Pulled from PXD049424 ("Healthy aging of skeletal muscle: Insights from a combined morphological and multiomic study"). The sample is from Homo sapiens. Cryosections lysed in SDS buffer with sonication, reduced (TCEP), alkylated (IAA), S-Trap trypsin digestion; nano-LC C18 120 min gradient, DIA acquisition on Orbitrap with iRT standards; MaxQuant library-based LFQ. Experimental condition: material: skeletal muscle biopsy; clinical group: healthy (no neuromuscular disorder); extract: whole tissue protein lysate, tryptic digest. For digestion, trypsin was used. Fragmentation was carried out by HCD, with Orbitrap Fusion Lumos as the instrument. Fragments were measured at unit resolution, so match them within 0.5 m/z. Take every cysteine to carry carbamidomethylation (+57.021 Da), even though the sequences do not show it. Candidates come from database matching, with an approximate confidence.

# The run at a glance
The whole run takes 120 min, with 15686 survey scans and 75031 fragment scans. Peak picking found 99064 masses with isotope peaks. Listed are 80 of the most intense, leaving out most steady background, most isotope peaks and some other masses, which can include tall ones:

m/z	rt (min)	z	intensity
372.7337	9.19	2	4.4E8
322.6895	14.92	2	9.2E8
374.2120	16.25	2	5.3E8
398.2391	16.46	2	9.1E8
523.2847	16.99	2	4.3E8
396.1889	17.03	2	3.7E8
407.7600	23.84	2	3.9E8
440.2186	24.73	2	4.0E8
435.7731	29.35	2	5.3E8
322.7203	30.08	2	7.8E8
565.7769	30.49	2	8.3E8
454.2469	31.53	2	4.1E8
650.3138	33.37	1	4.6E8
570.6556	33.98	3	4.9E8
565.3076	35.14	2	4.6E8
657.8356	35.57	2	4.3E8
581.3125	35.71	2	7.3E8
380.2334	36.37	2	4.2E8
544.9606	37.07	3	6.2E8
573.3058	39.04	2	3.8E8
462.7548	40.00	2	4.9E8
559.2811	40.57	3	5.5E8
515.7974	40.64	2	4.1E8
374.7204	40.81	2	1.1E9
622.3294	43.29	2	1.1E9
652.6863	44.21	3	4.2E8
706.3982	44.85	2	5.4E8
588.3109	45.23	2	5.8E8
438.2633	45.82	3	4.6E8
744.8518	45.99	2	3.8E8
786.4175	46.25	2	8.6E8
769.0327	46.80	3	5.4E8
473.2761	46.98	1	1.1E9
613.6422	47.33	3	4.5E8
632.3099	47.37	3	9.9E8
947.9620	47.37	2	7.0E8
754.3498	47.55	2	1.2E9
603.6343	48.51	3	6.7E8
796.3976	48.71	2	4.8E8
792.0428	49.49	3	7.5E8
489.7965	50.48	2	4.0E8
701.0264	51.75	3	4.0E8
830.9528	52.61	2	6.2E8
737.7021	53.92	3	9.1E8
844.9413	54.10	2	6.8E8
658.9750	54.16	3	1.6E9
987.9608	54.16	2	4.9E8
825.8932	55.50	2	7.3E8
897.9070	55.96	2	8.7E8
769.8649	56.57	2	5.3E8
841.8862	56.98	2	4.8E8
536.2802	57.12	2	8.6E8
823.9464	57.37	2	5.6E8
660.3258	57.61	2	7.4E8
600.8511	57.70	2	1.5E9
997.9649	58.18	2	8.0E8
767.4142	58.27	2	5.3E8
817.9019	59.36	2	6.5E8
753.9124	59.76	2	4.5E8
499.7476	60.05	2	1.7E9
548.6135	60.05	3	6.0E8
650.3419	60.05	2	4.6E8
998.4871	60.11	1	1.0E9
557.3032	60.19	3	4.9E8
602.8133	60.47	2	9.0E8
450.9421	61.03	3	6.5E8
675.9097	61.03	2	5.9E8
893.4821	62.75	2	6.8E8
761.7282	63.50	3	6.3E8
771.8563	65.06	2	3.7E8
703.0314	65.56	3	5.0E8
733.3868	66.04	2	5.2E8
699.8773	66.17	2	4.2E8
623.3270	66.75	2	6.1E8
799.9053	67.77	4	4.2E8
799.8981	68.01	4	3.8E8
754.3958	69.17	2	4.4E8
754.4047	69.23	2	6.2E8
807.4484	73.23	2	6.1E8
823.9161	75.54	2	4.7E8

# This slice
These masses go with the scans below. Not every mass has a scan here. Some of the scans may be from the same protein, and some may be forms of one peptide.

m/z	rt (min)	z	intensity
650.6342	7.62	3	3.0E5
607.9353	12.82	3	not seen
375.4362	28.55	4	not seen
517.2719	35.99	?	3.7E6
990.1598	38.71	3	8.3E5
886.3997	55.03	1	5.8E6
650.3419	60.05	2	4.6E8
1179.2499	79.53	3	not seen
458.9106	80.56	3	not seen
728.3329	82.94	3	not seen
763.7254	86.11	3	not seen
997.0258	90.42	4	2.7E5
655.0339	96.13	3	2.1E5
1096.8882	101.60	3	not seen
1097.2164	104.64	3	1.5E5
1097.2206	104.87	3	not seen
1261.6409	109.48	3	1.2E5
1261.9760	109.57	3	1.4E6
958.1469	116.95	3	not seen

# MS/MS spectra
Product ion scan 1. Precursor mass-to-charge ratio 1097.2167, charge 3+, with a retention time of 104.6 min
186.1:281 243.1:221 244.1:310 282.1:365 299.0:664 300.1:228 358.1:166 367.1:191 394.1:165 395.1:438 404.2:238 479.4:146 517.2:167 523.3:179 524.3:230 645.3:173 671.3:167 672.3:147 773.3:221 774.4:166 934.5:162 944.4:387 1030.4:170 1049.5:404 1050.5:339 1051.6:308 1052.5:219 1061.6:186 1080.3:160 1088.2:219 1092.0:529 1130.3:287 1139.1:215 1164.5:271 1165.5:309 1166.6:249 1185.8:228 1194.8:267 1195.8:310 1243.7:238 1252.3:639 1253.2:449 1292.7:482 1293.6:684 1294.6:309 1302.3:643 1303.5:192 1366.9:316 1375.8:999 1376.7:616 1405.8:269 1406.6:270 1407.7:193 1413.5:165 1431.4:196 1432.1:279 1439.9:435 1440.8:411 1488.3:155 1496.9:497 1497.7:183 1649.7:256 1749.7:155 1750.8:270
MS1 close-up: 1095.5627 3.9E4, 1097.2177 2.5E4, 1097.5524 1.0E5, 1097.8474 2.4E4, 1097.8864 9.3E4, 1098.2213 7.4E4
Match: QGLLEFVDITATNHTN(+0.98)EIQDYLQQLTGAR [35%]; or QGLLEFVDITATNHTNEIQ(+0.98)DYLQQLTGAR [30%]; or QGLLEFVDITATNHTNEIQDYLQ(+0.98)QLTGAR [25%]
The site of the modification is ambiguous.
Peak annotations, taking the likeliest candidate:
186.1 281 b2+
243.1 221 unknown
244.1 310 unknown
282.1 365 b3-NH3+
299.0 664 b3+
300.1 228 unknown
358.1 166 unknown
367.1 191 unknown
394.1 165 b4-H2O+ or b7++
395.1 438 b4-NH3+
404.2 238 y4+
479.4 146 unknown
517.2 167 y5+
523.3 179 b5-H2O+
524.3 230 b5-NH3+
645.3 173 y6+
671.3 167 b6-NH3+
672.3 147 unknown
773.3 221 y7+
774.4 166 unknown
934.5 162 unknown
944.4 387 y16++
1030.4 170 unknown
1049.5 404 y9+
1050.5 339 y9+ isotope
1051.6 308 unknown
1052.5 219 unknown
1061.6 186 unknown
1080.3 160 unknown
1088.2 219 unknown
1092.0 529 unknown
1130.3 287 unknown
1139.1 215 unknown
1164.5 271 y10+
1165.5 309 unknown
1166.6 249 unknown
1185.8 228 y21-H2O++
1194.8 267 y21++
1195.8 310 unknown
1243.7 238 unknown
1252.3 639 y22++
1253.2 449 unknown
1292.7 482 y11+
1293.6 684 unknown
1294.6 309 unknown
1302.3 643 unknown
1303.5 192 unknown
1366.9 316 unknown
1375.8 999 unknown
1376.7 616 unknown
1405.8 269 y12+
1406.6 270 y12+ isotope
1407.7 193 unknown
1413.5 165 unknown
1431.4 196 unknown
1432.1 279 unknown
1439.9 435 y25++
1440.8 411 unknown
1488.3 155 unknown
1496.9 497 unknown
1497.7 183 unknown
1649.7 256 y14+
1749.7 155 unknown
1750.8 270 y15+

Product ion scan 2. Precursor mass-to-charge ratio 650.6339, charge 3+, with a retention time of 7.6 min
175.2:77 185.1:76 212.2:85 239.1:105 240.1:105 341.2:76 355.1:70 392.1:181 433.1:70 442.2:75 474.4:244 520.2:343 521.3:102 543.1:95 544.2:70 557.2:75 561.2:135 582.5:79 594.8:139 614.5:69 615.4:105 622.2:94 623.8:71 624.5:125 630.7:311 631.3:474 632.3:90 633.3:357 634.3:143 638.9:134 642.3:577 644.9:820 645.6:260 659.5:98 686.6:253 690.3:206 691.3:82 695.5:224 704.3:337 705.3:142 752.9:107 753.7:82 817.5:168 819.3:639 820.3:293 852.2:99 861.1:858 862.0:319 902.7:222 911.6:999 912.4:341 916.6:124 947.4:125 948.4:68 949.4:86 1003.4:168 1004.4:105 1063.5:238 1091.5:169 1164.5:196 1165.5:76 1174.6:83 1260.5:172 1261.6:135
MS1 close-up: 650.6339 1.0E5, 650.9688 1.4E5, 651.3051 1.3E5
Match: KTSEDEPSEKDALQCGR [99%]
Peak annotations:
175.2 77 y1+
185.1 76 unknown
212.2 85 b2-H2O+
239.1 105 unknown
240.1 105 unknown
341.2 76 unknown
355.1 70 unknown
392.1 181 y3+
433.1 70 unknown
442.2 75 unknown
474.4 244 y8++
520.2 343 y4+
521.3 102 y4+ isotope
543.1 95 unknown
544.2 70 unknown
557.2 75 b10-H2O++
561.2 135 b5+
582.5 79 y10++
594.8 139 unknown
614.5 69 unknown
615.4 105 unknown
622.2 94 unknown
623.8 71 b11++
624.5 125 unknown
630.7 311 y11++
631.3 474 unknown
632.3 90 unknown
633.3 357 y5+
634.3 143 y5+ isotope
638.9 134 unknown
642.3 577 unknown
644.9 820 parent-H2O+++
645.6 260 unknown
659.5 98 b12++
686.6 253 unknown
690.3 206 b6+
691.3 82 b6+ isotope
695.5 224 y12++
704.3 337 y6+
705.3 142 y6+ isotope
752.9 107 y13++
753.7 82 unknown
817.5 168 y14++
819.3 639 y7+
820.3 293 y7+ isotope
852.2 99 unknown
861.1 858 y15++
862.0 319 unknown
902.7 222 unknown
911.6 999 y16++
912.4 341 unknown
916.6 124 unknown
947.4 125 y8+
948.4 68 y8+ isotope
949.4 86 unknown
1003.4 168 b9+
1004.4 105 b9+ isotope
1063.5 238 unknown
1091.5 169 unknown
1164.5 196 unknown
1165.5 76 unknown
1174.6 83 unknown
1260.5 172 y11+
1261.6 135 y11+ isotope

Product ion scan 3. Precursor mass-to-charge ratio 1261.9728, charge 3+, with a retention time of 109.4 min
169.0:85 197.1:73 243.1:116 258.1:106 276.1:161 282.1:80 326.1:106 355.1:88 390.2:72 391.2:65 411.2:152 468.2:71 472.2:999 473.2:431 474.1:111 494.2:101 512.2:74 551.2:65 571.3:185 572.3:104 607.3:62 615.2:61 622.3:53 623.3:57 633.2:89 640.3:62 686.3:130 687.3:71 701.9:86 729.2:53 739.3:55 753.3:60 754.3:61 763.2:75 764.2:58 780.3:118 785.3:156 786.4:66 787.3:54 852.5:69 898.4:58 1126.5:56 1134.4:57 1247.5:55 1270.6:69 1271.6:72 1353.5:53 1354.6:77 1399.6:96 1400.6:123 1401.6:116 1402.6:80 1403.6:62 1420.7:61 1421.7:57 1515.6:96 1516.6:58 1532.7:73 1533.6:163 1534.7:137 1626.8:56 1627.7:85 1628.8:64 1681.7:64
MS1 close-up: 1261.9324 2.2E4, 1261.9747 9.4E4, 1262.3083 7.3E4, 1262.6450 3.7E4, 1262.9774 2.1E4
Match: NQFQDFPEQLTALPALETINLEENEIVDVPVEK picked at isotope +1 [70%]; or NQFQDFPEQLTALPALETINLEEN(+0.98)EIVDVPVEK [10%]
Peak annotations, taking the likeliest candidate:
169.0 85 unknown
197.1 73 unknown
243.1 116 b2+
258.1 106 y2-H2O+
276.1 161 y2+
282.1 80 unknown
326.1 106 unknown
355.1 88 unknown
390.2 72 b3+
391.2 65 unknown
411.2 152 unknown
468.2 71 unknown
472.2 999 y4+
473.2 431 y4+ isotope
474.1 111 unknown
494.2 101 unknown
512.2 74 unknown
551.2 65 unknown
571.3 185 y5+
572.3 104 unknown
607.3 62 unknown
615.2 61 b5-H2O+
622.3 53 unknown
623.3 57 unknown
633.2 89 b5+
640.3 62 unknown
686.3 130 y6+
687.3 71 y6+ isotope
701.9 86 unknown
729.2 53 unknown
739.3 55 unknown
753.3 60 unknown
754.3 61 unknown
763.2 75 b6-NH3+
764.2 58 unknown
780.3 118 b6+
785.3 156 y7+
786.4 66 y7+ isotope
787.3 54 unknown
852.5 69 unknown
898.4 58 y8+
1126.5 56 unknown
1134.4 57 b9+
1247.5 55 b10+
1270.6 69 y11+
1271.6 72 unknown
1353.5 53 unknown
1354.6 77 unknown
1399.6 96 y12+
1400.6 123 unknown
1401.6 116 unknown
1402.6 80 unknown
1403.6 62 unknown
1420.7 61 unknown
1421.7 57 unknown
1515.6 96 b13-NH3+
1516.6 58 b13-NH3+ isotope
1532.7 73 b13+
1533.6 163 unknown
1534.7 137 unknown
1626.8 56 y14+
1627.7 85 unknown
1628.8 64 unknown
1681.7 64 unknown

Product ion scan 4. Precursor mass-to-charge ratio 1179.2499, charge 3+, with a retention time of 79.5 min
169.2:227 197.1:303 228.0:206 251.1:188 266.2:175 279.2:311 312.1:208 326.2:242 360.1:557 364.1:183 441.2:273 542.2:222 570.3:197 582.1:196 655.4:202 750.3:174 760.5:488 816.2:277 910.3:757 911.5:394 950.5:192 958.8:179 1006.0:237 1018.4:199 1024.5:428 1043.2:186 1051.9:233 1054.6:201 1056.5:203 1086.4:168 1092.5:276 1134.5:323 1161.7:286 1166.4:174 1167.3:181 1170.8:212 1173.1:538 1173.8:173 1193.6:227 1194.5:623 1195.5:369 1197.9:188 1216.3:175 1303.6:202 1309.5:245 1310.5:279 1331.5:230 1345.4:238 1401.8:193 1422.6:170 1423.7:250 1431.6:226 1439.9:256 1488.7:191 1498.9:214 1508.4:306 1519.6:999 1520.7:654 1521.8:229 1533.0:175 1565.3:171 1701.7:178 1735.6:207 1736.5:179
Match: unknown

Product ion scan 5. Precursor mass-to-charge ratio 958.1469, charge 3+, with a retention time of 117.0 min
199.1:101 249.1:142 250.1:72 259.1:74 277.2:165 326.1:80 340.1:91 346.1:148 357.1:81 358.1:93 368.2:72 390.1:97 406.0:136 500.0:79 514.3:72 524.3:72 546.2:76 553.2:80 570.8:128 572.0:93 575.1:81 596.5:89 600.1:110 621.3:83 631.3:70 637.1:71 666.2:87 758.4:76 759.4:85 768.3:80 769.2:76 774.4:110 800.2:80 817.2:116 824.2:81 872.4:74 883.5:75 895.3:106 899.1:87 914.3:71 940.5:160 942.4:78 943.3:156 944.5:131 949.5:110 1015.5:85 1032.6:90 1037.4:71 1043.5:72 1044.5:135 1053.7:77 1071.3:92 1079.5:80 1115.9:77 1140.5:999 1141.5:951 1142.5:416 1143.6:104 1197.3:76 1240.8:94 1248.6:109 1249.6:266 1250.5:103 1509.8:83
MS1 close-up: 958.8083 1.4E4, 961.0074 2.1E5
Match: EEVVSELGN(+0.98)GIAAFESVPTAIYCFLR [35%]
Peak annotations:
199.1 101 unknown
249.1 142 unknown
250.1 72 unknown
259.1 74 b2+
277.2 165 unknown
326.1 80 unknown
340.1 91 b3-H2O+
346.1 148 unknown
357.1 81 unknown
358.1 93 b3+
368.2 72 unknown
390.1 97 unknown
406.0 136 unknown
500.0 79 unknown
514.3 72 unknown
524.3 72 unknown
546.2 76 unknown
553.2 80 unknown
570.8 128 y9++
572.0 93 unknown
575.1 81 unknown
596.5 89 unknown
600.1 110 unknown
621.3 83 unknown
631.3 70 unknown
637.1 71 unknown
666.2 87 unknown
758.4 76 y5+
759.4 85 unknown
768.3 80 b7-H2O+
769.2 76 unknown
774.4 110 unknown
800.2 80 unknown
817.2 116 unknown
824.2 81 unknown
872.4 74 unknown
883.5 75 unknown
895.3 106 unknown
899.1 87 unknown
914.3 71 unknown
940.5 160 b9-H2O+
942.4 78 y7+
943.3 156 unknown
944.5 131 unknown
949.5 110 unknown
1015.5 85 b10+ or y18++
1032.6 90 unknown
1037.4 71 unknown
1043.5 72 y8+
1044.5 135 y19++
1053.7 77 unknown
1071.3 92 unknown
1079.5 80 unknown
1115.9 77 unknown
1140.5 999 y9+
1141.5 951 unknown
1142.5 416 unknown
1143.6 104 unknown
1197.3 76 unknown
1240.8 94 unknown
1248.6 109 unknown
1249.6 266 unknown
1250.5 103 unknown
1509.8 83 unknown

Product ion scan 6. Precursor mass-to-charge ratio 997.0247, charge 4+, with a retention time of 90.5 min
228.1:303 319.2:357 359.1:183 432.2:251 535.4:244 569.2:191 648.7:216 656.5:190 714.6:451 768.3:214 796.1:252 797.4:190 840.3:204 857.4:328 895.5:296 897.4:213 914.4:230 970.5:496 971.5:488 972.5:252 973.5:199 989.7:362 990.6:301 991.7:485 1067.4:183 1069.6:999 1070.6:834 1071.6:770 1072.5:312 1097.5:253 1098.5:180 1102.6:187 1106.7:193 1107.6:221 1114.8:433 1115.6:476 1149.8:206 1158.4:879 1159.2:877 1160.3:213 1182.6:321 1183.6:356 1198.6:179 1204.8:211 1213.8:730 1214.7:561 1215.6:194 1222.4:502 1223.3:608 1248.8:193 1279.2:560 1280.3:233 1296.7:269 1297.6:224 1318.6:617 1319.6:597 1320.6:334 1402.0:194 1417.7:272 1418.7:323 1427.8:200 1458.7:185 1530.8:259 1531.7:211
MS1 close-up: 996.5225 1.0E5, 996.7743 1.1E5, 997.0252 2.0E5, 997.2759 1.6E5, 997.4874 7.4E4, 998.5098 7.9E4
Match: KLDVLSNSLVINM(+15.99)VQSSYSTCVLVSEENKDAIITAK [90%]
Peak annotations:
228.1 303 unknown
319.2 357 y3+
359.1 183 unknown
432.2 251 y4+
535.4 244 b10++
569.2 191 b5+
648.7 216 unknown
656.5 190 unknown
714.6 451 y19+++
768.3 214 unknown
796.1 252 unknown
797.4 190 unknown
840.3 204 unknown
857.4 328 b8+
895.5 296 y16++
897.4 213 y24+++
914.4 230 unknown
970.5 496 b9+
971.5 488 unknown
972.5 252 unknown
973.5 199 y9+
989.7 362 y18++
990.6 301 unknown
991.7 485 unknown
1067.4 183 unknown
1069.6 999 b10+
1070.6 834 b10+ isotope
1071.6 770 unknown
1072.5 312 unknown
1097.5 253 unknown
1098.5 180 unknown
1102.6 187 y10+
1106.7 193 unknown
1107.6 221 unknown
1114.8 433 y20++
1115.6 476 unknown
1149.8 206 unknown
1158.4 879 y21++
1159.2 877 unknown
1160.3 213 unknown
1182.6 321 b11+
1183.6 356 unknown
1198.6 179 unknown
1204.8 211 unknown
1213.8 730 unknown
1214.7 561 unknown
1215.6 194 unknown
1222.4 502 y22++
1223.3 608 b33+++
1248.8 193 y34+++
1279.2 560 unknown
1280.3 233 unknown
1296.7 269 b12+
1297.6 224 b12+ isotope
1318.6 617 y12+
1319.6 597 y12+ isotope
1320.6 334 unknown
1402.0 194 y25++
1417.7 272 y13+
1418.7 323 unknown
1427.8 200 unknown
1458.7 185 y26++
1530.8 259 y14+
1531.7 211 y14+ isotope

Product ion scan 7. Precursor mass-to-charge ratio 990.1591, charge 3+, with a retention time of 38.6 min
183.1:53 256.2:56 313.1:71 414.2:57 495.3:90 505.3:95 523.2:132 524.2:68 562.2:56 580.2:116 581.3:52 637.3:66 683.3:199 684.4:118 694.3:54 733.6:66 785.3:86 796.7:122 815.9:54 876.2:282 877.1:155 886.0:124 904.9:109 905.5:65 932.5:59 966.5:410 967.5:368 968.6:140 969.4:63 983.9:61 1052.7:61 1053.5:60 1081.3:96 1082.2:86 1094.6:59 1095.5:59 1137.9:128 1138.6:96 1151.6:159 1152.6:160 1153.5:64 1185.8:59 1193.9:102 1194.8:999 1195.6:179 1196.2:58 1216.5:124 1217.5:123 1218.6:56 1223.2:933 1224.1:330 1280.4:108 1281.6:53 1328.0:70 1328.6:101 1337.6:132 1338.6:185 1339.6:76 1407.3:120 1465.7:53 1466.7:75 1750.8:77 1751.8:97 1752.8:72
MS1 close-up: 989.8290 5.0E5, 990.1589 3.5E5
Match: HAAENPGKYNILGTNTIMDKMM(+15.99)VAGFK picked at isotope +1 [30%]; or HAAENPGKYNILGTNTIM(+15.99)DKMMVAGFK picked at isotope +1 [30%]; or HAAENPGKYNILGTNTIMDKM(+15.99)MVAGFK picked at isotope +1 [20%]
The site of the modification is ambiguous.
Peak annotations, taking the likeliest candidate:
183.1 53 unknown
256.2 56 unknown
313.1 71 unknown
414.2 57 unknown
495.3 90 a5+ or y13-H2O+++
505.3 95 b5-H2O+
523.2 132 b5+
524.2 68 unknown
562.2 56 unknown
580.2 116 unknown
581.3 52 unknown
637.3 66 unknown
683.3 199 b13++
684.4 118 unknown
694.3 54 y12++
733.6 66 unknown
785.3 86 unknown
796.7 122 unknown
815.9 54 y22+++
876.2 282 unknown
877.1 155 unknown
886.0 124 unknown
904.9 109 unknown
905.5 65 unknown
932.5 59 unknown
966.5 410 unknown
967.5 368 unknown
968.6 140 unknown
969.4 63 unknown
983.9 61 parent-H2O+++
1052.7 61 unknown
1053.5 60 unknown
1081.3 96 unknown
1082.2 86 unknown
1094.6 59 unknown
1095.5 59 unknown
1137.9 128 unknown
1138.6 96 unknown
1151.6 159 unknown
1152.6 160 unknown
1153.5 64 unknown
1185.8 59 unknown
1193.9 102 unknown
1194.8 999 unknown
1195.6 179 unknown
1196.2 58 unknown
1216.5 124 unknown
1217.5 123 unknown
1218.6 56 unknown
1223.2 933 y22++
1224.1 330 unknown
1280.4 108 y23++
1281.6 53 unknown
1328.0 70 unknown
1328.6 101 b25-H2O++
1337.6 132 b25++
1338.6 185 unknown
1339.6 76 unknown
1407.3 120 unknown
1465.7 53 unknown
1466.7 75 b14+
1750.8 77 unknown
1751.8 97 unknown
1752.8 72 unknown

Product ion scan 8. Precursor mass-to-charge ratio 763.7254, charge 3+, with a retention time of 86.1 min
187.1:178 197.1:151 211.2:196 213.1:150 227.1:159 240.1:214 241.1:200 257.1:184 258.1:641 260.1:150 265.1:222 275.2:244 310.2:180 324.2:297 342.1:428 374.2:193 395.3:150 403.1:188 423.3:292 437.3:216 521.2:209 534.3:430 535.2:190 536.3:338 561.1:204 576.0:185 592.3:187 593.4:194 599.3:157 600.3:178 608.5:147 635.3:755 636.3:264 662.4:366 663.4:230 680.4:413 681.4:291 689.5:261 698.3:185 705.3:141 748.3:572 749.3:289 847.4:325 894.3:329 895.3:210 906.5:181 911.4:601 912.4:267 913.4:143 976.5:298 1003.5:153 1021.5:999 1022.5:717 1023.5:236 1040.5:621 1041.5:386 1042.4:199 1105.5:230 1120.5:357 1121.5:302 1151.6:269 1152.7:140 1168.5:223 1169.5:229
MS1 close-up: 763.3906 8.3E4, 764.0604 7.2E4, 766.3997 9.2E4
Match: VPLILGSPEDVQ(+0.98)EYLTCVQK [55%]; or VPLILGSPEDVQEYLTCVQK picked at isotope +1 [25%]
Peak annotations, taking the likeliest candidate:
187.1 178 unknown
197.1 151 b2+
211.2 196 unknown
213.1 150 unknown
227.1 159 unknown
240.1 214 unknown
241.1 200 unknown
257.1 184 y2-H2O+
258.1 641 y2-NH3+
260.1 150 unknown
265.1 222 unknown
275.2 244 y2+
310.2 180 b3+
324.2 297 unknown
342.1 428 unknown
374.2 193 y3+
395.3 150 unknown
403.1 188 unknown
423.3 292 b4+
437.3 216 unknown
521.2 209 unknown
534.3 430 y4+
535.2 190 y4+ isotope
536.3 338 b5+
561.1 204 b11++
576.0 185 unknown
592.3 187 unknown
593.4 194 b6+
599.3 157 unknown
600.3 178 unknown
608.5 147 unknown
635.3 755 y5+
636.3 264 y5+ isotope
662.4 366 b7-H2O+
663.4 230 unknown
680.4 413 b7+
681.4 291 unknown
689.5 261 unknown
698.3 185 unknown
705.3 141 unknown
748.3 572 y6+
749.3 289 y6+ isotope
847.4 325 unknown
894.3 329 unknown
895.3 210 unknown
906.5 181 b9+
911.4 601 y7+
912.4 267 y7+ isotope
913.4 143 unknown
976.5 298 unknown
1003.5 153 b10-H2O+
1021.5 999 b10+
1022.5 717 b10+ isotope
1023.5 236 unknown
1040.5 621 y8+
1041.5 386 y8+ isotope
1042.4 199 unknown
1105.5 230 unknown
1120.5 357 b11+
1121.5 302 b11+ isotope
1151.6 269 unknown
1152.7 140 unknown
1168.5 223 unknown
1169.5 229 y9+

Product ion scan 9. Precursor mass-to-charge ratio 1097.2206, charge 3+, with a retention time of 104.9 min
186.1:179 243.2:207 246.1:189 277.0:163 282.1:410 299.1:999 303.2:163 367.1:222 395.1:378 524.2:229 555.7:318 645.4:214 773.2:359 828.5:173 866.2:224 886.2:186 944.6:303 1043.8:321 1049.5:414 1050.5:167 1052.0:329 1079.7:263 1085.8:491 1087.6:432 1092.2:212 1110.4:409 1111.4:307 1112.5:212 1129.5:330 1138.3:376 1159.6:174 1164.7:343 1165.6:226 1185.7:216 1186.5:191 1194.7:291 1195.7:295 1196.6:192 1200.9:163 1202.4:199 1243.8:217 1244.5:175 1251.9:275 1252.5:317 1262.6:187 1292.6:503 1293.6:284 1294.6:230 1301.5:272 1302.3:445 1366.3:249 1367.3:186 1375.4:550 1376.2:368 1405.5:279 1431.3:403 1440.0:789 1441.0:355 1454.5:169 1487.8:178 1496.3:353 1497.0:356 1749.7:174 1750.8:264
Match: QGLLEFVDITATNHTN(+0.98)EIQDYLQQLTGAR [70%]; or QGLLEFVDITATNHTNEIQ(+0.98)DYLQQLTGAR [15%]; or QGLLEFVDITATN(+0.98)HTNEIQDYLQQLTGAR [5%]
The site of the modification is ambiguous.
Peak annotations, taking the likeliest candidate:
186.1 179 b2+
243.2 207 unknown
246.1 189 y2+
277.0 163 unknown
282.1 410 b3-NH3+
299.1 999 b3+
303.2 163 y3+
367.1 222 unknown
395.1 378 b4-NH3+
524.2 229 b5-NH3+
555.7 318 unknown
645.4 214 y6+
773.2 359 y7+
828.5 173 unknown
866.2 224 unknown
886.2 186 unknown
944.6 303 y16++
1043.8 321 unknown
1049.5 414 y9+
1050.5 167 y9+ isotope
1052.0 329 y18++
1079.7 263 unknown
1085.8 491 unknown
1087.6 432 y19++
1092.2 212 unknown
1110.4 409 unknown
1111.4 307 unknown
1112.5 212 unknown
1129.5 330 unknown
1138.3 376 y20++
1159.6 174 a11+
1164.7 343 y10+
1165.6 226 y10+ isotope
1185.7 216 y21-H2O++
1186.5 191 unknown
1194.7 291 y21++
1195.7 295 unknown
1196.6 192 unknown
1200.9 163 unknown
1202.4 199 b21++
1243.8 217 unknown
1244.5 175 unknown
1251.9 275 unknown
1252.5 317 y22++
1262.6 187 unknown
1292.6 503 y11+
1293.6 284 y11+ isotope
1294.6 230 unknown
1301.5 272 y23++
1302.3 445 unknown
1366.3 249 y24-H2O++
1367.3 186 unknown
1375.4 550 y24++
1376.2 368 unknown
1405.5 279 unknown
1431.3 403 unknown
1440.0 789 y25++
1441.0 355 unknown
1454.5 169 unknown
1487.8 178 unknown
1496.3 353 y26++
1497.0 356 unknown
1749.7 174 unknown
1750.8 264 y15+

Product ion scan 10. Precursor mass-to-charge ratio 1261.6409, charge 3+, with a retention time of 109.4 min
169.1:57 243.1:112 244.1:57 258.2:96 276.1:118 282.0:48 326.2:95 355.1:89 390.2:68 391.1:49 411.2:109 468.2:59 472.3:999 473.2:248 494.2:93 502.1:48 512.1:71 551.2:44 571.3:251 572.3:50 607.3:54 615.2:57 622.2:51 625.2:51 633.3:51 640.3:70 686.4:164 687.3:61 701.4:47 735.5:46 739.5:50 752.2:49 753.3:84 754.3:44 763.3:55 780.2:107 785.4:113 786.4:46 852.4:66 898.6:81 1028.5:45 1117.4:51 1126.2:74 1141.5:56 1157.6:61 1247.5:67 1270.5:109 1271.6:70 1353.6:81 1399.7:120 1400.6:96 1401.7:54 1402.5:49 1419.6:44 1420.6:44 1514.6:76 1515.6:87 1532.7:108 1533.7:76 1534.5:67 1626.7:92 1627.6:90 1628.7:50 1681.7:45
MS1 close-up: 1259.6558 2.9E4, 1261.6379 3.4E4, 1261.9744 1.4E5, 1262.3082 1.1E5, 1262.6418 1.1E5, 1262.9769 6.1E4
Match: NQFQDFPEQLTALPALETINLEENEIVDVPVEK [99%]
Peak annotations:
169.1 57 unknown
243.1 112 b2+
244.1 57 unknown
258.2 96 y2-H2O+
276.1 118 y2+
282.0 48 unknown
326.2 95 unknown
355.1 89 unknown
390.2 68 b3+
391.1 49 unknown
411.2 109 unknown
468.2 59 unknown
472.3 999 y4+
473.2 248 y4+ isotope
494.2 93 unknown
502.1 48 unknown
512.1 71 unknown
551.2 44 unknown
571.3 251 y5+
572.3 50 y5+ isotope
607.3 54 unknown
615.2 57 b5-H2O+
622.2 51 unknown
625.2 51 unknown
633.3 51 b5+
640.3 70 unknown
686.4 164 y6+
687.3 61 y6+ isotope
701.4 47 unknown
735.5 46 unknown
739.5 50 unknown
752.2 49 unknown
753.3 84 unknown
754.3 44 unknown
763.3 55 b6-NH3+
780.2 107 b6+
785.4 113 y7+
786.4 46 y7+ isotope
852.4 66 unknown
898.6 81 y8+
1028.5 45 unknown
1117.4 51 b9-NH3+
1126.2 74 y20++
1141.5 56 y10+
1157.6 61 unknown
1247.5 67 b10+
1270.5 109 y11+
1271.6 70 y11+ isotope
1353.6 81 unknown
1399.7 120 y12+
1400.6 96 y12+ isotope
1401.7 54 unknown
1402.5 49 unknown
1419.6 44 b12+
1420.6 44 b12+ isotope
1514.6 76 b13-H2O+
1515.6 87 b13-NH3+
1532.7 108 b13+
1533.7 76 b13+ isotope
1534.5 67 unknown
1626.7 92 y14+
1627.6 90 y14+ isotope
1628.7 50 unknown
1681.7 45 unknown

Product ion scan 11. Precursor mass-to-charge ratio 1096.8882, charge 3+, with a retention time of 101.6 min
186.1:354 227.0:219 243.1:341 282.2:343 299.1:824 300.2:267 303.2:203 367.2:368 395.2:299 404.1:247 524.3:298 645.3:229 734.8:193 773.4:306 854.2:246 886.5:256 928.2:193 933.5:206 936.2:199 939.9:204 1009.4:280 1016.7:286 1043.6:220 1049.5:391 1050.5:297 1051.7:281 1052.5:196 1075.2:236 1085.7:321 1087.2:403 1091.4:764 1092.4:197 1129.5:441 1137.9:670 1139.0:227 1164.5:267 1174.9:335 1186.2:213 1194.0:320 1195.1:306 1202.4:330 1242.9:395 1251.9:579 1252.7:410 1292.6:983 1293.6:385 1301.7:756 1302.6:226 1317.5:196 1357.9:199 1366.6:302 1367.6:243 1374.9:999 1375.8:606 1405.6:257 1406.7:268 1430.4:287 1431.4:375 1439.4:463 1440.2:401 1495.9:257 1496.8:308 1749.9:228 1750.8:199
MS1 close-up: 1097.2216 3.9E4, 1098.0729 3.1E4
Match: QGLLEFVDITATNHTNEIQDYLQQLTGAR [99%]
Peak annotations:
186.1 354 b2+
227.0 219 unknown
243.1 341 unknown
282.2 343 unknown
299.1 824 b3+
300.2 267 unknown
303.2 203 y3+
367.2 368 unknown
395.2 299 b4-NH3+
404.1 247 y4+
524.3 298 b5-NH3+
645.3 229 y6+
734.8 193 unknown
773.4 306 y7+
854.2 246 unknown
886.5 256 y8+
928.2 193 unknown
933.5 206 b17-H2O++
936.2 199 unknown
939.9 204 unknown
1009.4 280 unknown
1016.7 286 unknown
1043.6 220 unknown
1049.5 391 y9+
1050.5 297 y9+ isotope
1051.7 281 unknown
1052.5 196 unknown
1075.2 236 unknown
1085.7 321 unknown
1087.2 403 y19++
1091.4 764 unknown
1092.4 197 unknown
1129.5 441 unknown
1137.9 670 y20++
1139.0 227 unknown
1164.5 267 y10+
1174.9 335 unknown
1186.2 213 unknown
1194.0 320 y21++
1195.1 306 unknown
1202.4 330 b21++
1242.9 395 unknown
1251.9 579 y22++
1252.7 410 unknown
1292.6 983 y11+
1293.6 385 y11+ isotope
1301.7 756 unknown
1302.6 226 unknown
1317.5 196 unknown
1357.9 199 unknown
1366.6 302 unknown
1367.6 243 unknown
1374.9 999 y24++
1375.8 606 unknown
1405.6 257 y12+
1406.7 268 y12+ isotope
1430.4 287 y25-H2O++
1431.4 375 unknown
1439.4 463 y25++
1440.2 401 unknown
1495.9 257 y26++
1496.8 308 unknown
1749.9 228 y15+
1750.8 199 y15+ isotope

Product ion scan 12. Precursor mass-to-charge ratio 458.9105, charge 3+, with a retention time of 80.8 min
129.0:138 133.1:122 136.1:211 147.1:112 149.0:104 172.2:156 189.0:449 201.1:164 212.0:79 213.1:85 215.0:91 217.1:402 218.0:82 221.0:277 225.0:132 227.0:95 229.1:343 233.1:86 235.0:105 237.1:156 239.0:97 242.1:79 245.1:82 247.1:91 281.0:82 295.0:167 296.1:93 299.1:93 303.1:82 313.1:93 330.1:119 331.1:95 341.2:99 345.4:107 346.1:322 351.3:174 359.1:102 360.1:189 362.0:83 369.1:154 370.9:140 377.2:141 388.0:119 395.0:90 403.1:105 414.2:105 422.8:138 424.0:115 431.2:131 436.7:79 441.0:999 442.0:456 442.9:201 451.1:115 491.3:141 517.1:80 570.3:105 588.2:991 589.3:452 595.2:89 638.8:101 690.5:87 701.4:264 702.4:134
Match: VTAAAMAGNKSTPR [55%]
Peak annotations:
129.0 138 unknown
133.1 122 unknown
136.1 211 unknown
147.1 112 unknown
149.0 104 unknown
172.2 156 unknown
189.0 449 unknown
201.1 164 b2+
212.0 79 unknown
213.1 85 unknown
215.0 91 unknown
217.1 402 unknown
218.0 82 unknown
221.0 277 unknown
225.0 132 unknown
227.0 95 unknown
229.1 343 unknown
233.1 86 unknown
235.0 105 unknown
237.1 156 unknown
239.0 97 unknown
242.1 79 unknown
245.1 82 unknown
247.1 91 unknown
281.0 82 unknown
295.0 167 unknown
296.1 93 unknown
299.1 93 unknown
303.1 82 unknown
313.1 93 unknown
330.1 119 unknown
331.1 95 unknown
341.2 99 unknown
345.4 107 unknown
346.1 322 unknown
351.3 174 unknown
359.1 102 unknown
360.1 189 unknown
362.0 83 unknown
369.1 154 unknown
370.9 140 unknown
377.2 141 unknown
388.0 119 unknown
395.0 90 unknown
403.1 105 unknown
414.2 105 b5+
422.8 138 unknown
424.0 115 unknown
431.2 131 unknown
436.7 79 unknown
441.0 999 unknown
442.0 456 unknown
442.9 201 unknown
451.1 115 unknown
491.3 141 unknown
517.1 80 unknown
570.3 105 unknown
588.2 991 y5+
589.3 452 y5+ isotope
595.2 89 unknown
638.8 101 unknown
690.5 87 unknown
701.4 264 unknown
702.4 134 unknown

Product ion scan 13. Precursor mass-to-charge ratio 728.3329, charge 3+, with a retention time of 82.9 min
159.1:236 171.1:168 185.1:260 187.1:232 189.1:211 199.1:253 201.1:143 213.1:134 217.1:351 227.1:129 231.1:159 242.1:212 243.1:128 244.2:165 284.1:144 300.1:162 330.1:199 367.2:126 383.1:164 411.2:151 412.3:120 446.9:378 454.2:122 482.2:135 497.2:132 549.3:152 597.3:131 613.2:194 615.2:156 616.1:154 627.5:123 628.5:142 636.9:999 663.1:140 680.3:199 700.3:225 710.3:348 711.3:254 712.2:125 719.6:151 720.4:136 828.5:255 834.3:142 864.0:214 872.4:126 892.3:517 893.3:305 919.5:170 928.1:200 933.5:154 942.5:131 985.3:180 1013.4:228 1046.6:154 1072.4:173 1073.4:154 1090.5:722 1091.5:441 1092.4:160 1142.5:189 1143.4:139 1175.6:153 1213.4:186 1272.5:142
Match: EEGLAYIWMPTPDMSTEGR [90%]
Peak annotations:
159.1 236 immonium W
171.1 168 unknown
185.1 260 unknown
187.1 232 unknown
189.1 211 unknown
199.1 253 unknown
201.1 143 unknown
213.1 134 unknown
217.1 351 unknown
227.1 129 unknown
231.1 159 a2+
242.1 212 unknown
243.1 128 unknown
244.2 165 unknown
284.1 144 unknown
300.1 162 unknown
330.1 199 unknown
367.2 126 unknown
383.1 164 unknown
411.2 151 b4-H2O+
412.3 120 unknown
446.9 378 y8++
454.2 122 unknown
482.2 135 b5-H2O+
497.2 132 y9++
549.3 152 y5+
597.3 131 unknown
613.2 194 unknown
615.2 156 unknown
616.1 154 unknown
627.5 123 unknown
628.5 142 unknown
636.9 999 unknown
663.1 140 unknown
680.3 199 y6+
700.3 225 unknown
710.3 348 unknown
711.3 254 unknown
712.2 125 unknown
719.6 151 unknown
720.4 136 unknown
828.5 255 unknown
834.3 142 unknown
864.0 214 unknown
872.4 126 unknown
892.3 517 y8+
893.3 305 y8+ isotope
919.5 170 unknown
928.1 200 unknown
933.5 154 unknown
942.5 131 unknown
985.3 180 unknown
1013.4 228 unknown
1046.6 154 unknown
1072.4 173 unknown
1073.4 154 unknown
1090.5 722 y10+
1091.5 441 y10+ isotope
1092.4 160 unknown
1142.5 189 unknown
1143.4 139 unknown
1175.6 153 unknown
1213.4 186 unknown
1272.5 142 unknown

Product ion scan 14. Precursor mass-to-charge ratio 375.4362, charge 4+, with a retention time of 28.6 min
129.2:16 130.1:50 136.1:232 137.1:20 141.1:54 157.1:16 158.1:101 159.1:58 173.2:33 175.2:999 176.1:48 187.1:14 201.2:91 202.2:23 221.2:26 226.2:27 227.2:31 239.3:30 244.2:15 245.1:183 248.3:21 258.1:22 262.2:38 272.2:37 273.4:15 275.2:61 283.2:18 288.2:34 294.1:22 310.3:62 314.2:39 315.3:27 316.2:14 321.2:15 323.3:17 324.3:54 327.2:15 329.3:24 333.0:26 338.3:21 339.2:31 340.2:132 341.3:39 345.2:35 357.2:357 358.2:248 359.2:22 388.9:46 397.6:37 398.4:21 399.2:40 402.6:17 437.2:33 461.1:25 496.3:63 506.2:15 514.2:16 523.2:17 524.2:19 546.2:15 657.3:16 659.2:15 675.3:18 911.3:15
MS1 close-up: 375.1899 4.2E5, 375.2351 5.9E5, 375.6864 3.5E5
Match: ANATGGGGHVQM(+15.99)VQR [85%]
Peak annotations:
129.2 16 unknown
130.1 50 unknown
136.1 232 unknown
137.1 20 unknown
141.1 54 unknown
157.1 16 unknown
158.1 101 a2+ or y1-NH3+
159.1 58 unknown
173.2 33 unknown
175.2 999 y1+
176.1 48 unknown
187.1 14 unknown
201.2 91 unknown
202.2 23 unknown
221.2 26 unknown
226.2 27 unknown
227.2 31 unknown
239.3 30 unknown
244.2 15 unknown
245.1 183 unknown
248.3 21 unknown
258.1 22 unknown
262.2 38 unknown
272.2 37 unknown
273.4 15 unknown
275.2 61 unknown
283.2 18 unknown
288.2 34 unknown
294.1 22 unknown
310.3 62 unknown
314.2 39 unknown
315.3 27 unknown
316.2 14 unknown
321.2 15 unknown
323.3 17 unknown
324.3 54 unknown
327.2 15 unknown
329.3 24 unknown
333.0 26 unknown
338.3 21 unknown
339.2 31 unknown
340.2 132 b4-H2O+
341.3 39 unknown
345.2 35 unknown
357.2 357 unknown
358.2 248 unknown
359.2 22 unknown
388.9 46 unknown
397.6 37 unknown
398.4 21 unknown
399.2 40 unknown
402.6 17 unknown
437.2 33 unknown
461.1 25 unknown
496.3 63 unknown
506.2 15 unknown
514.2 16 unknown
523.2 17 unknown
524.2 19 unknown
546.2 15 unknown
657.3 16 unknown
659.2 15 unknown
675.3 18 unknown
911.3 15 unknown

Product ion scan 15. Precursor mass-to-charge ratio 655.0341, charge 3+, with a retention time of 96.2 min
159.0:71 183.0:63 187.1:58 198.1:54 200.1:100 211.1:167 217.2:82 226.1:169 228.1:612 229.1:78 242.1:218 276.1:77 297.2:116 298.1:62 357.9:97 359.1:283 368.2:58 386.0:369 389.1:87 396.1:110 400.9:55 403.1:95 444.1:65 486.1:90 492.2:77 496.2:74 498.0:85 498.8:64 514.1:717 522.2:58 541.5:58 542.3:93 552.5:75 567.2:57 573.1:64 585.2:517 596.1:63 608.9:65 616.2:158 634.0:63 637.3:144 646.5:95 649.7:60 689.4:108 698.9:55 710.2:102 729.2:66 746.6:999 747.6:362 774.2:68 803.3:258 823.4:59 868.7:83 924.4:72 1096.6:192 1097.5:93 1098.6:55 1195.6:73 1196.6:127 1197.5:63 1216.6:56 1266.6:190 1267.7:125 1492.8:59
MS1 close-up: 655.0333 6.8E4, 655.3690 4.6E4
Match: VQMLPQAVCLLHALLEK [99%]
Peak annotations:
159.0 71 unknown
183.0 63 unknown
187.1 58 unknown
198.1 54 unknown
200.1 100 a2+
211.1 167 b2-NH3+
217.2 82 unknown
226.1 169 unknown
228.1 612 b2+
229.1 78 unknown
242.1 218 unknown
276.1 77 y2+
297.2 116 unknown
298.1 62 unknown
357.9 97 unknown
359.1 283 b3+
368.2 58 unknown
386.0 369 unknown
389.1 87 y3+
396.1 110 unknown
400.9 55 unknown
403.1 95 unknown
444.1 65 unknown
486.1 90 unknown
492.2 77 unknown
496.2 74 unknown
498.0 85 y13+++
498.8 64 unknown
514.1 717 b9++
522.2 58 unknown
541.5 58 unknown
542.3 93 unknown
552.5 75 unknown
567.2 57 unknown
573.1 64 unknown
585.2 517 unknown
596.1 63 unknown
608.9 65 unknown
616.2 158 unknown
634.0 63 y11++
637.3 144 unknown
646.5 95 unknown
649.7 60 unknown
689.4 108 unknown
698.9 55 unknown
710.2 102 y6+
729.2 66 unknown
746.6 999 y13++
747.6 362 unknown
774.2 68 unknown
803.3 258 y14++
823.4 59 y7+
868.7 83 y15++
924.4 72 unknown
1096.6 192 y9+
1097.5 93 y9+ isotope
1098.6 55 unknown
1195.6 73 y10+
1196.6 127 unknown
1197.5 63 unknown
1216.6 56 unknown
1266.6 190 y11+
1267.7 125 y11+ isotope
1492.8 59 unknown

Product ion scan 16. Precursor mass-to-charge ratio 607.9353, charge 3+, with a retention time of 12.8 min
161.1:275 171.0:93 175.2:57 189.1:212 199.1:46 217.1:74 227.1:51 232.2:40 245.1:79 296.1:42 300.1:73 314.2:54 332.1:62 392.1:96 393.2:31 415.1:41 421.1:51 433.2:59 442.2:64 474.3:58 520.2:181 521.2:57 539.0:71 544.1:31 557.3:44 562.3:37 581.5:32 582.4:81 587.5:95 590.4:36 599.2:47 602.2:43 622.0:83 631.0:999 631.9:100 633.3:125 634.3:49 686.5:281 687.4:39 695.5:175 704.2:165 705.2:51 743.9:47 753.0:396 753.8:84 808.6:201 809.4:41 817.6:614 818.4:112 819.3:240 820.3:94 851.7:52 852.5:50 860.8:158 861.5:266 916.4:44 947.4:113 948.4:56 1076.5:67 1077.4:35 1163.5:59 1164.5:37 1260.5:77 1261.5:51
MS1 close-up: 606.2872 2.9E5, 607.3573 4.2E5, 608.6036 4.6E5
Compared with scan 2, this peptide measures about 128.10 Da lighter. The peaks in common include scan 2's y8++, y10++, y11+, y11++, y12++, y13++, y14++ and y15++. Shifted by that mass: that scan's b5+ to 433.2 (b4+ here), b6+ to 562.3 (b5+ here).
Match: TSEDEPSEKDALQCGR [99%]
Peak annotations:
161.1 275 a2+
171.0 93 b2-H2O+
175.2 57 y1+
189.1 212 b2+
199.1 46 unknown
217.1 74 unknown
227.1 51 unknown
232.2 40 y2+
245.1 79 unknown
296.1 42 unknown
300.1 73 b3-H2O+
314.2 54 unknown
332.1 62 unknown
392.1 96 y3+
393.2 31 y3+ isotope
415.1 41 b4-H2O+
421.1 51 unknown
433.2 59 b4+
442.2 64 unknown
474.3 58 y8++
520.2 181 y4+
521.2 57 y4+ isotope
539.0 71 unknown
544.1 31 b5-H2O+
557.3 44 unknown
562.3 37 b5+
581.5 32 unknown
582.4 81 y10++
587.5 95 unknown
590.4 36 unknown
599.2 47 unknown
602.2 43 unknown
622.0 83 y11-H2O++
631.0 999 y11++
631.9 100 unknown
633.3 125 y5+
634.3 49 y5+ isotope
686.5 281 y12-H2O++
687.4 39 unknown
695.5 175 y12++
704.2 165 y6+
705.2 51 y6+ isotope
743.9 47 y13-H2O++
753.0 396 y13++
753.8 84 unknown
808.6 201 unknown
809.4 41 unknown
817.6 614 y14++
818.4 112 unknown
819.3 240 y7+
820.3 94 y7+ isotope
851.7 52 unknown
852.5 50 unknown
860.8 158 y15++
861.5 266 unknown
916.4 44 unknown
947.4 113 y8+
948.4 56 y8+ isotope
1076.5 67 y9+
1077.4 35 y9+ isotope
1163.5 59 y10+
1164.5 37 y10+ isotope
1260.5 77 y11+
1261.5 51 y11+ isotope

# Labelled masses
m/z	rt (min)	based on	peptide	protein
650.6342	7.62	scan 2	KTSEDEPSEKDALQCGR	FBP2
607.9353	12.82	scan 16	TSEDEPSEKDALQCGR	FBP2
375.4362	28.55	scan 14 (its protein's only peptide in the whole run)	ANATGGGGHVQM(+15.99)VQR	ALOX5 (rests on one peptide)
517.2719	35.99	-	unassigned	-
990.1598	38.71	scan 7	HAAENPGKYNILGTNTIMDKMM(+15.99)VAGFK picked at isotope +1 (only a guess)	HNRNPU, if the peptide is right
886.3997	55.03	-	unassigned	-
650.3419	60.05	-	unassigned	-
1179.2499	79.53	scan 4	unassigned	-
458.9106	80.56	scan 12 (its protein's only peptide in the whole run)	VTAAAMAGNKSTPR (uncertain)	TPR, if the peptide is right (rests on one peptide)
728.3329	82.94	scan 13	EEGLAYIWMPTPDMSTEGR	EPM2A
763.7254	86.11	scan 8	VPLILGSPEDVQ(+0.98)EYLTCVQK (modification uncertain)	FBP2
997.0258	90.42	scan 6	KLDVLSNSLVINM(+15.99)VQSSYSTCVLVSEENKDAIITAK	FBP2
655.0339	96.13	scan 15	VQMLPQAVCLLHALLEK	EPM2A
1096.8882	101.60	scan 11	QGLLEFVDITATNHTNEIQDYLQQLTGAR	GLRX
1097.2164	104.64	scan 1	QGLLEFVDITATNHTN(+0.98)EIQDYLQQLTGAR (site uncertain)	GLRX
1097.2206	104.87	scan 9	QGLLEFVDITATNHTN(+0.98)EIQDYLQQLTGAR (site uncertain)	GLRX
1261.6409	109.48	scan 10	NQFQDFPEQLTALPALETINLEENEIVDVPVEK	LRRC20
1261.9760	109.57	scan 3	NQFQDFPEQLTALPALETINLEENEIVDVPVEK picked at isotope +1 (modification uncertain)	LRRC20
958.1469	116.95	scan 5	EEVVSELGN(+0.98)GIAAFESVPTAIYCFLR (only a guess)	ADPRS, if the peptide is right

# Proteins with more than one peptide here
- Scans 2, 6, 8 and 16: 4 peptides of Fructose-1,6-bisphosphatase isozyme 2 (FBP2, O00757). These scans cover residues 73-108, 142-158 and 315-334 of its 339 residues.
- Scans 13 and 15: 2 peptides of Laforin (EPM2A, O95278). These scans cover residues 223-258 of its 331 residues.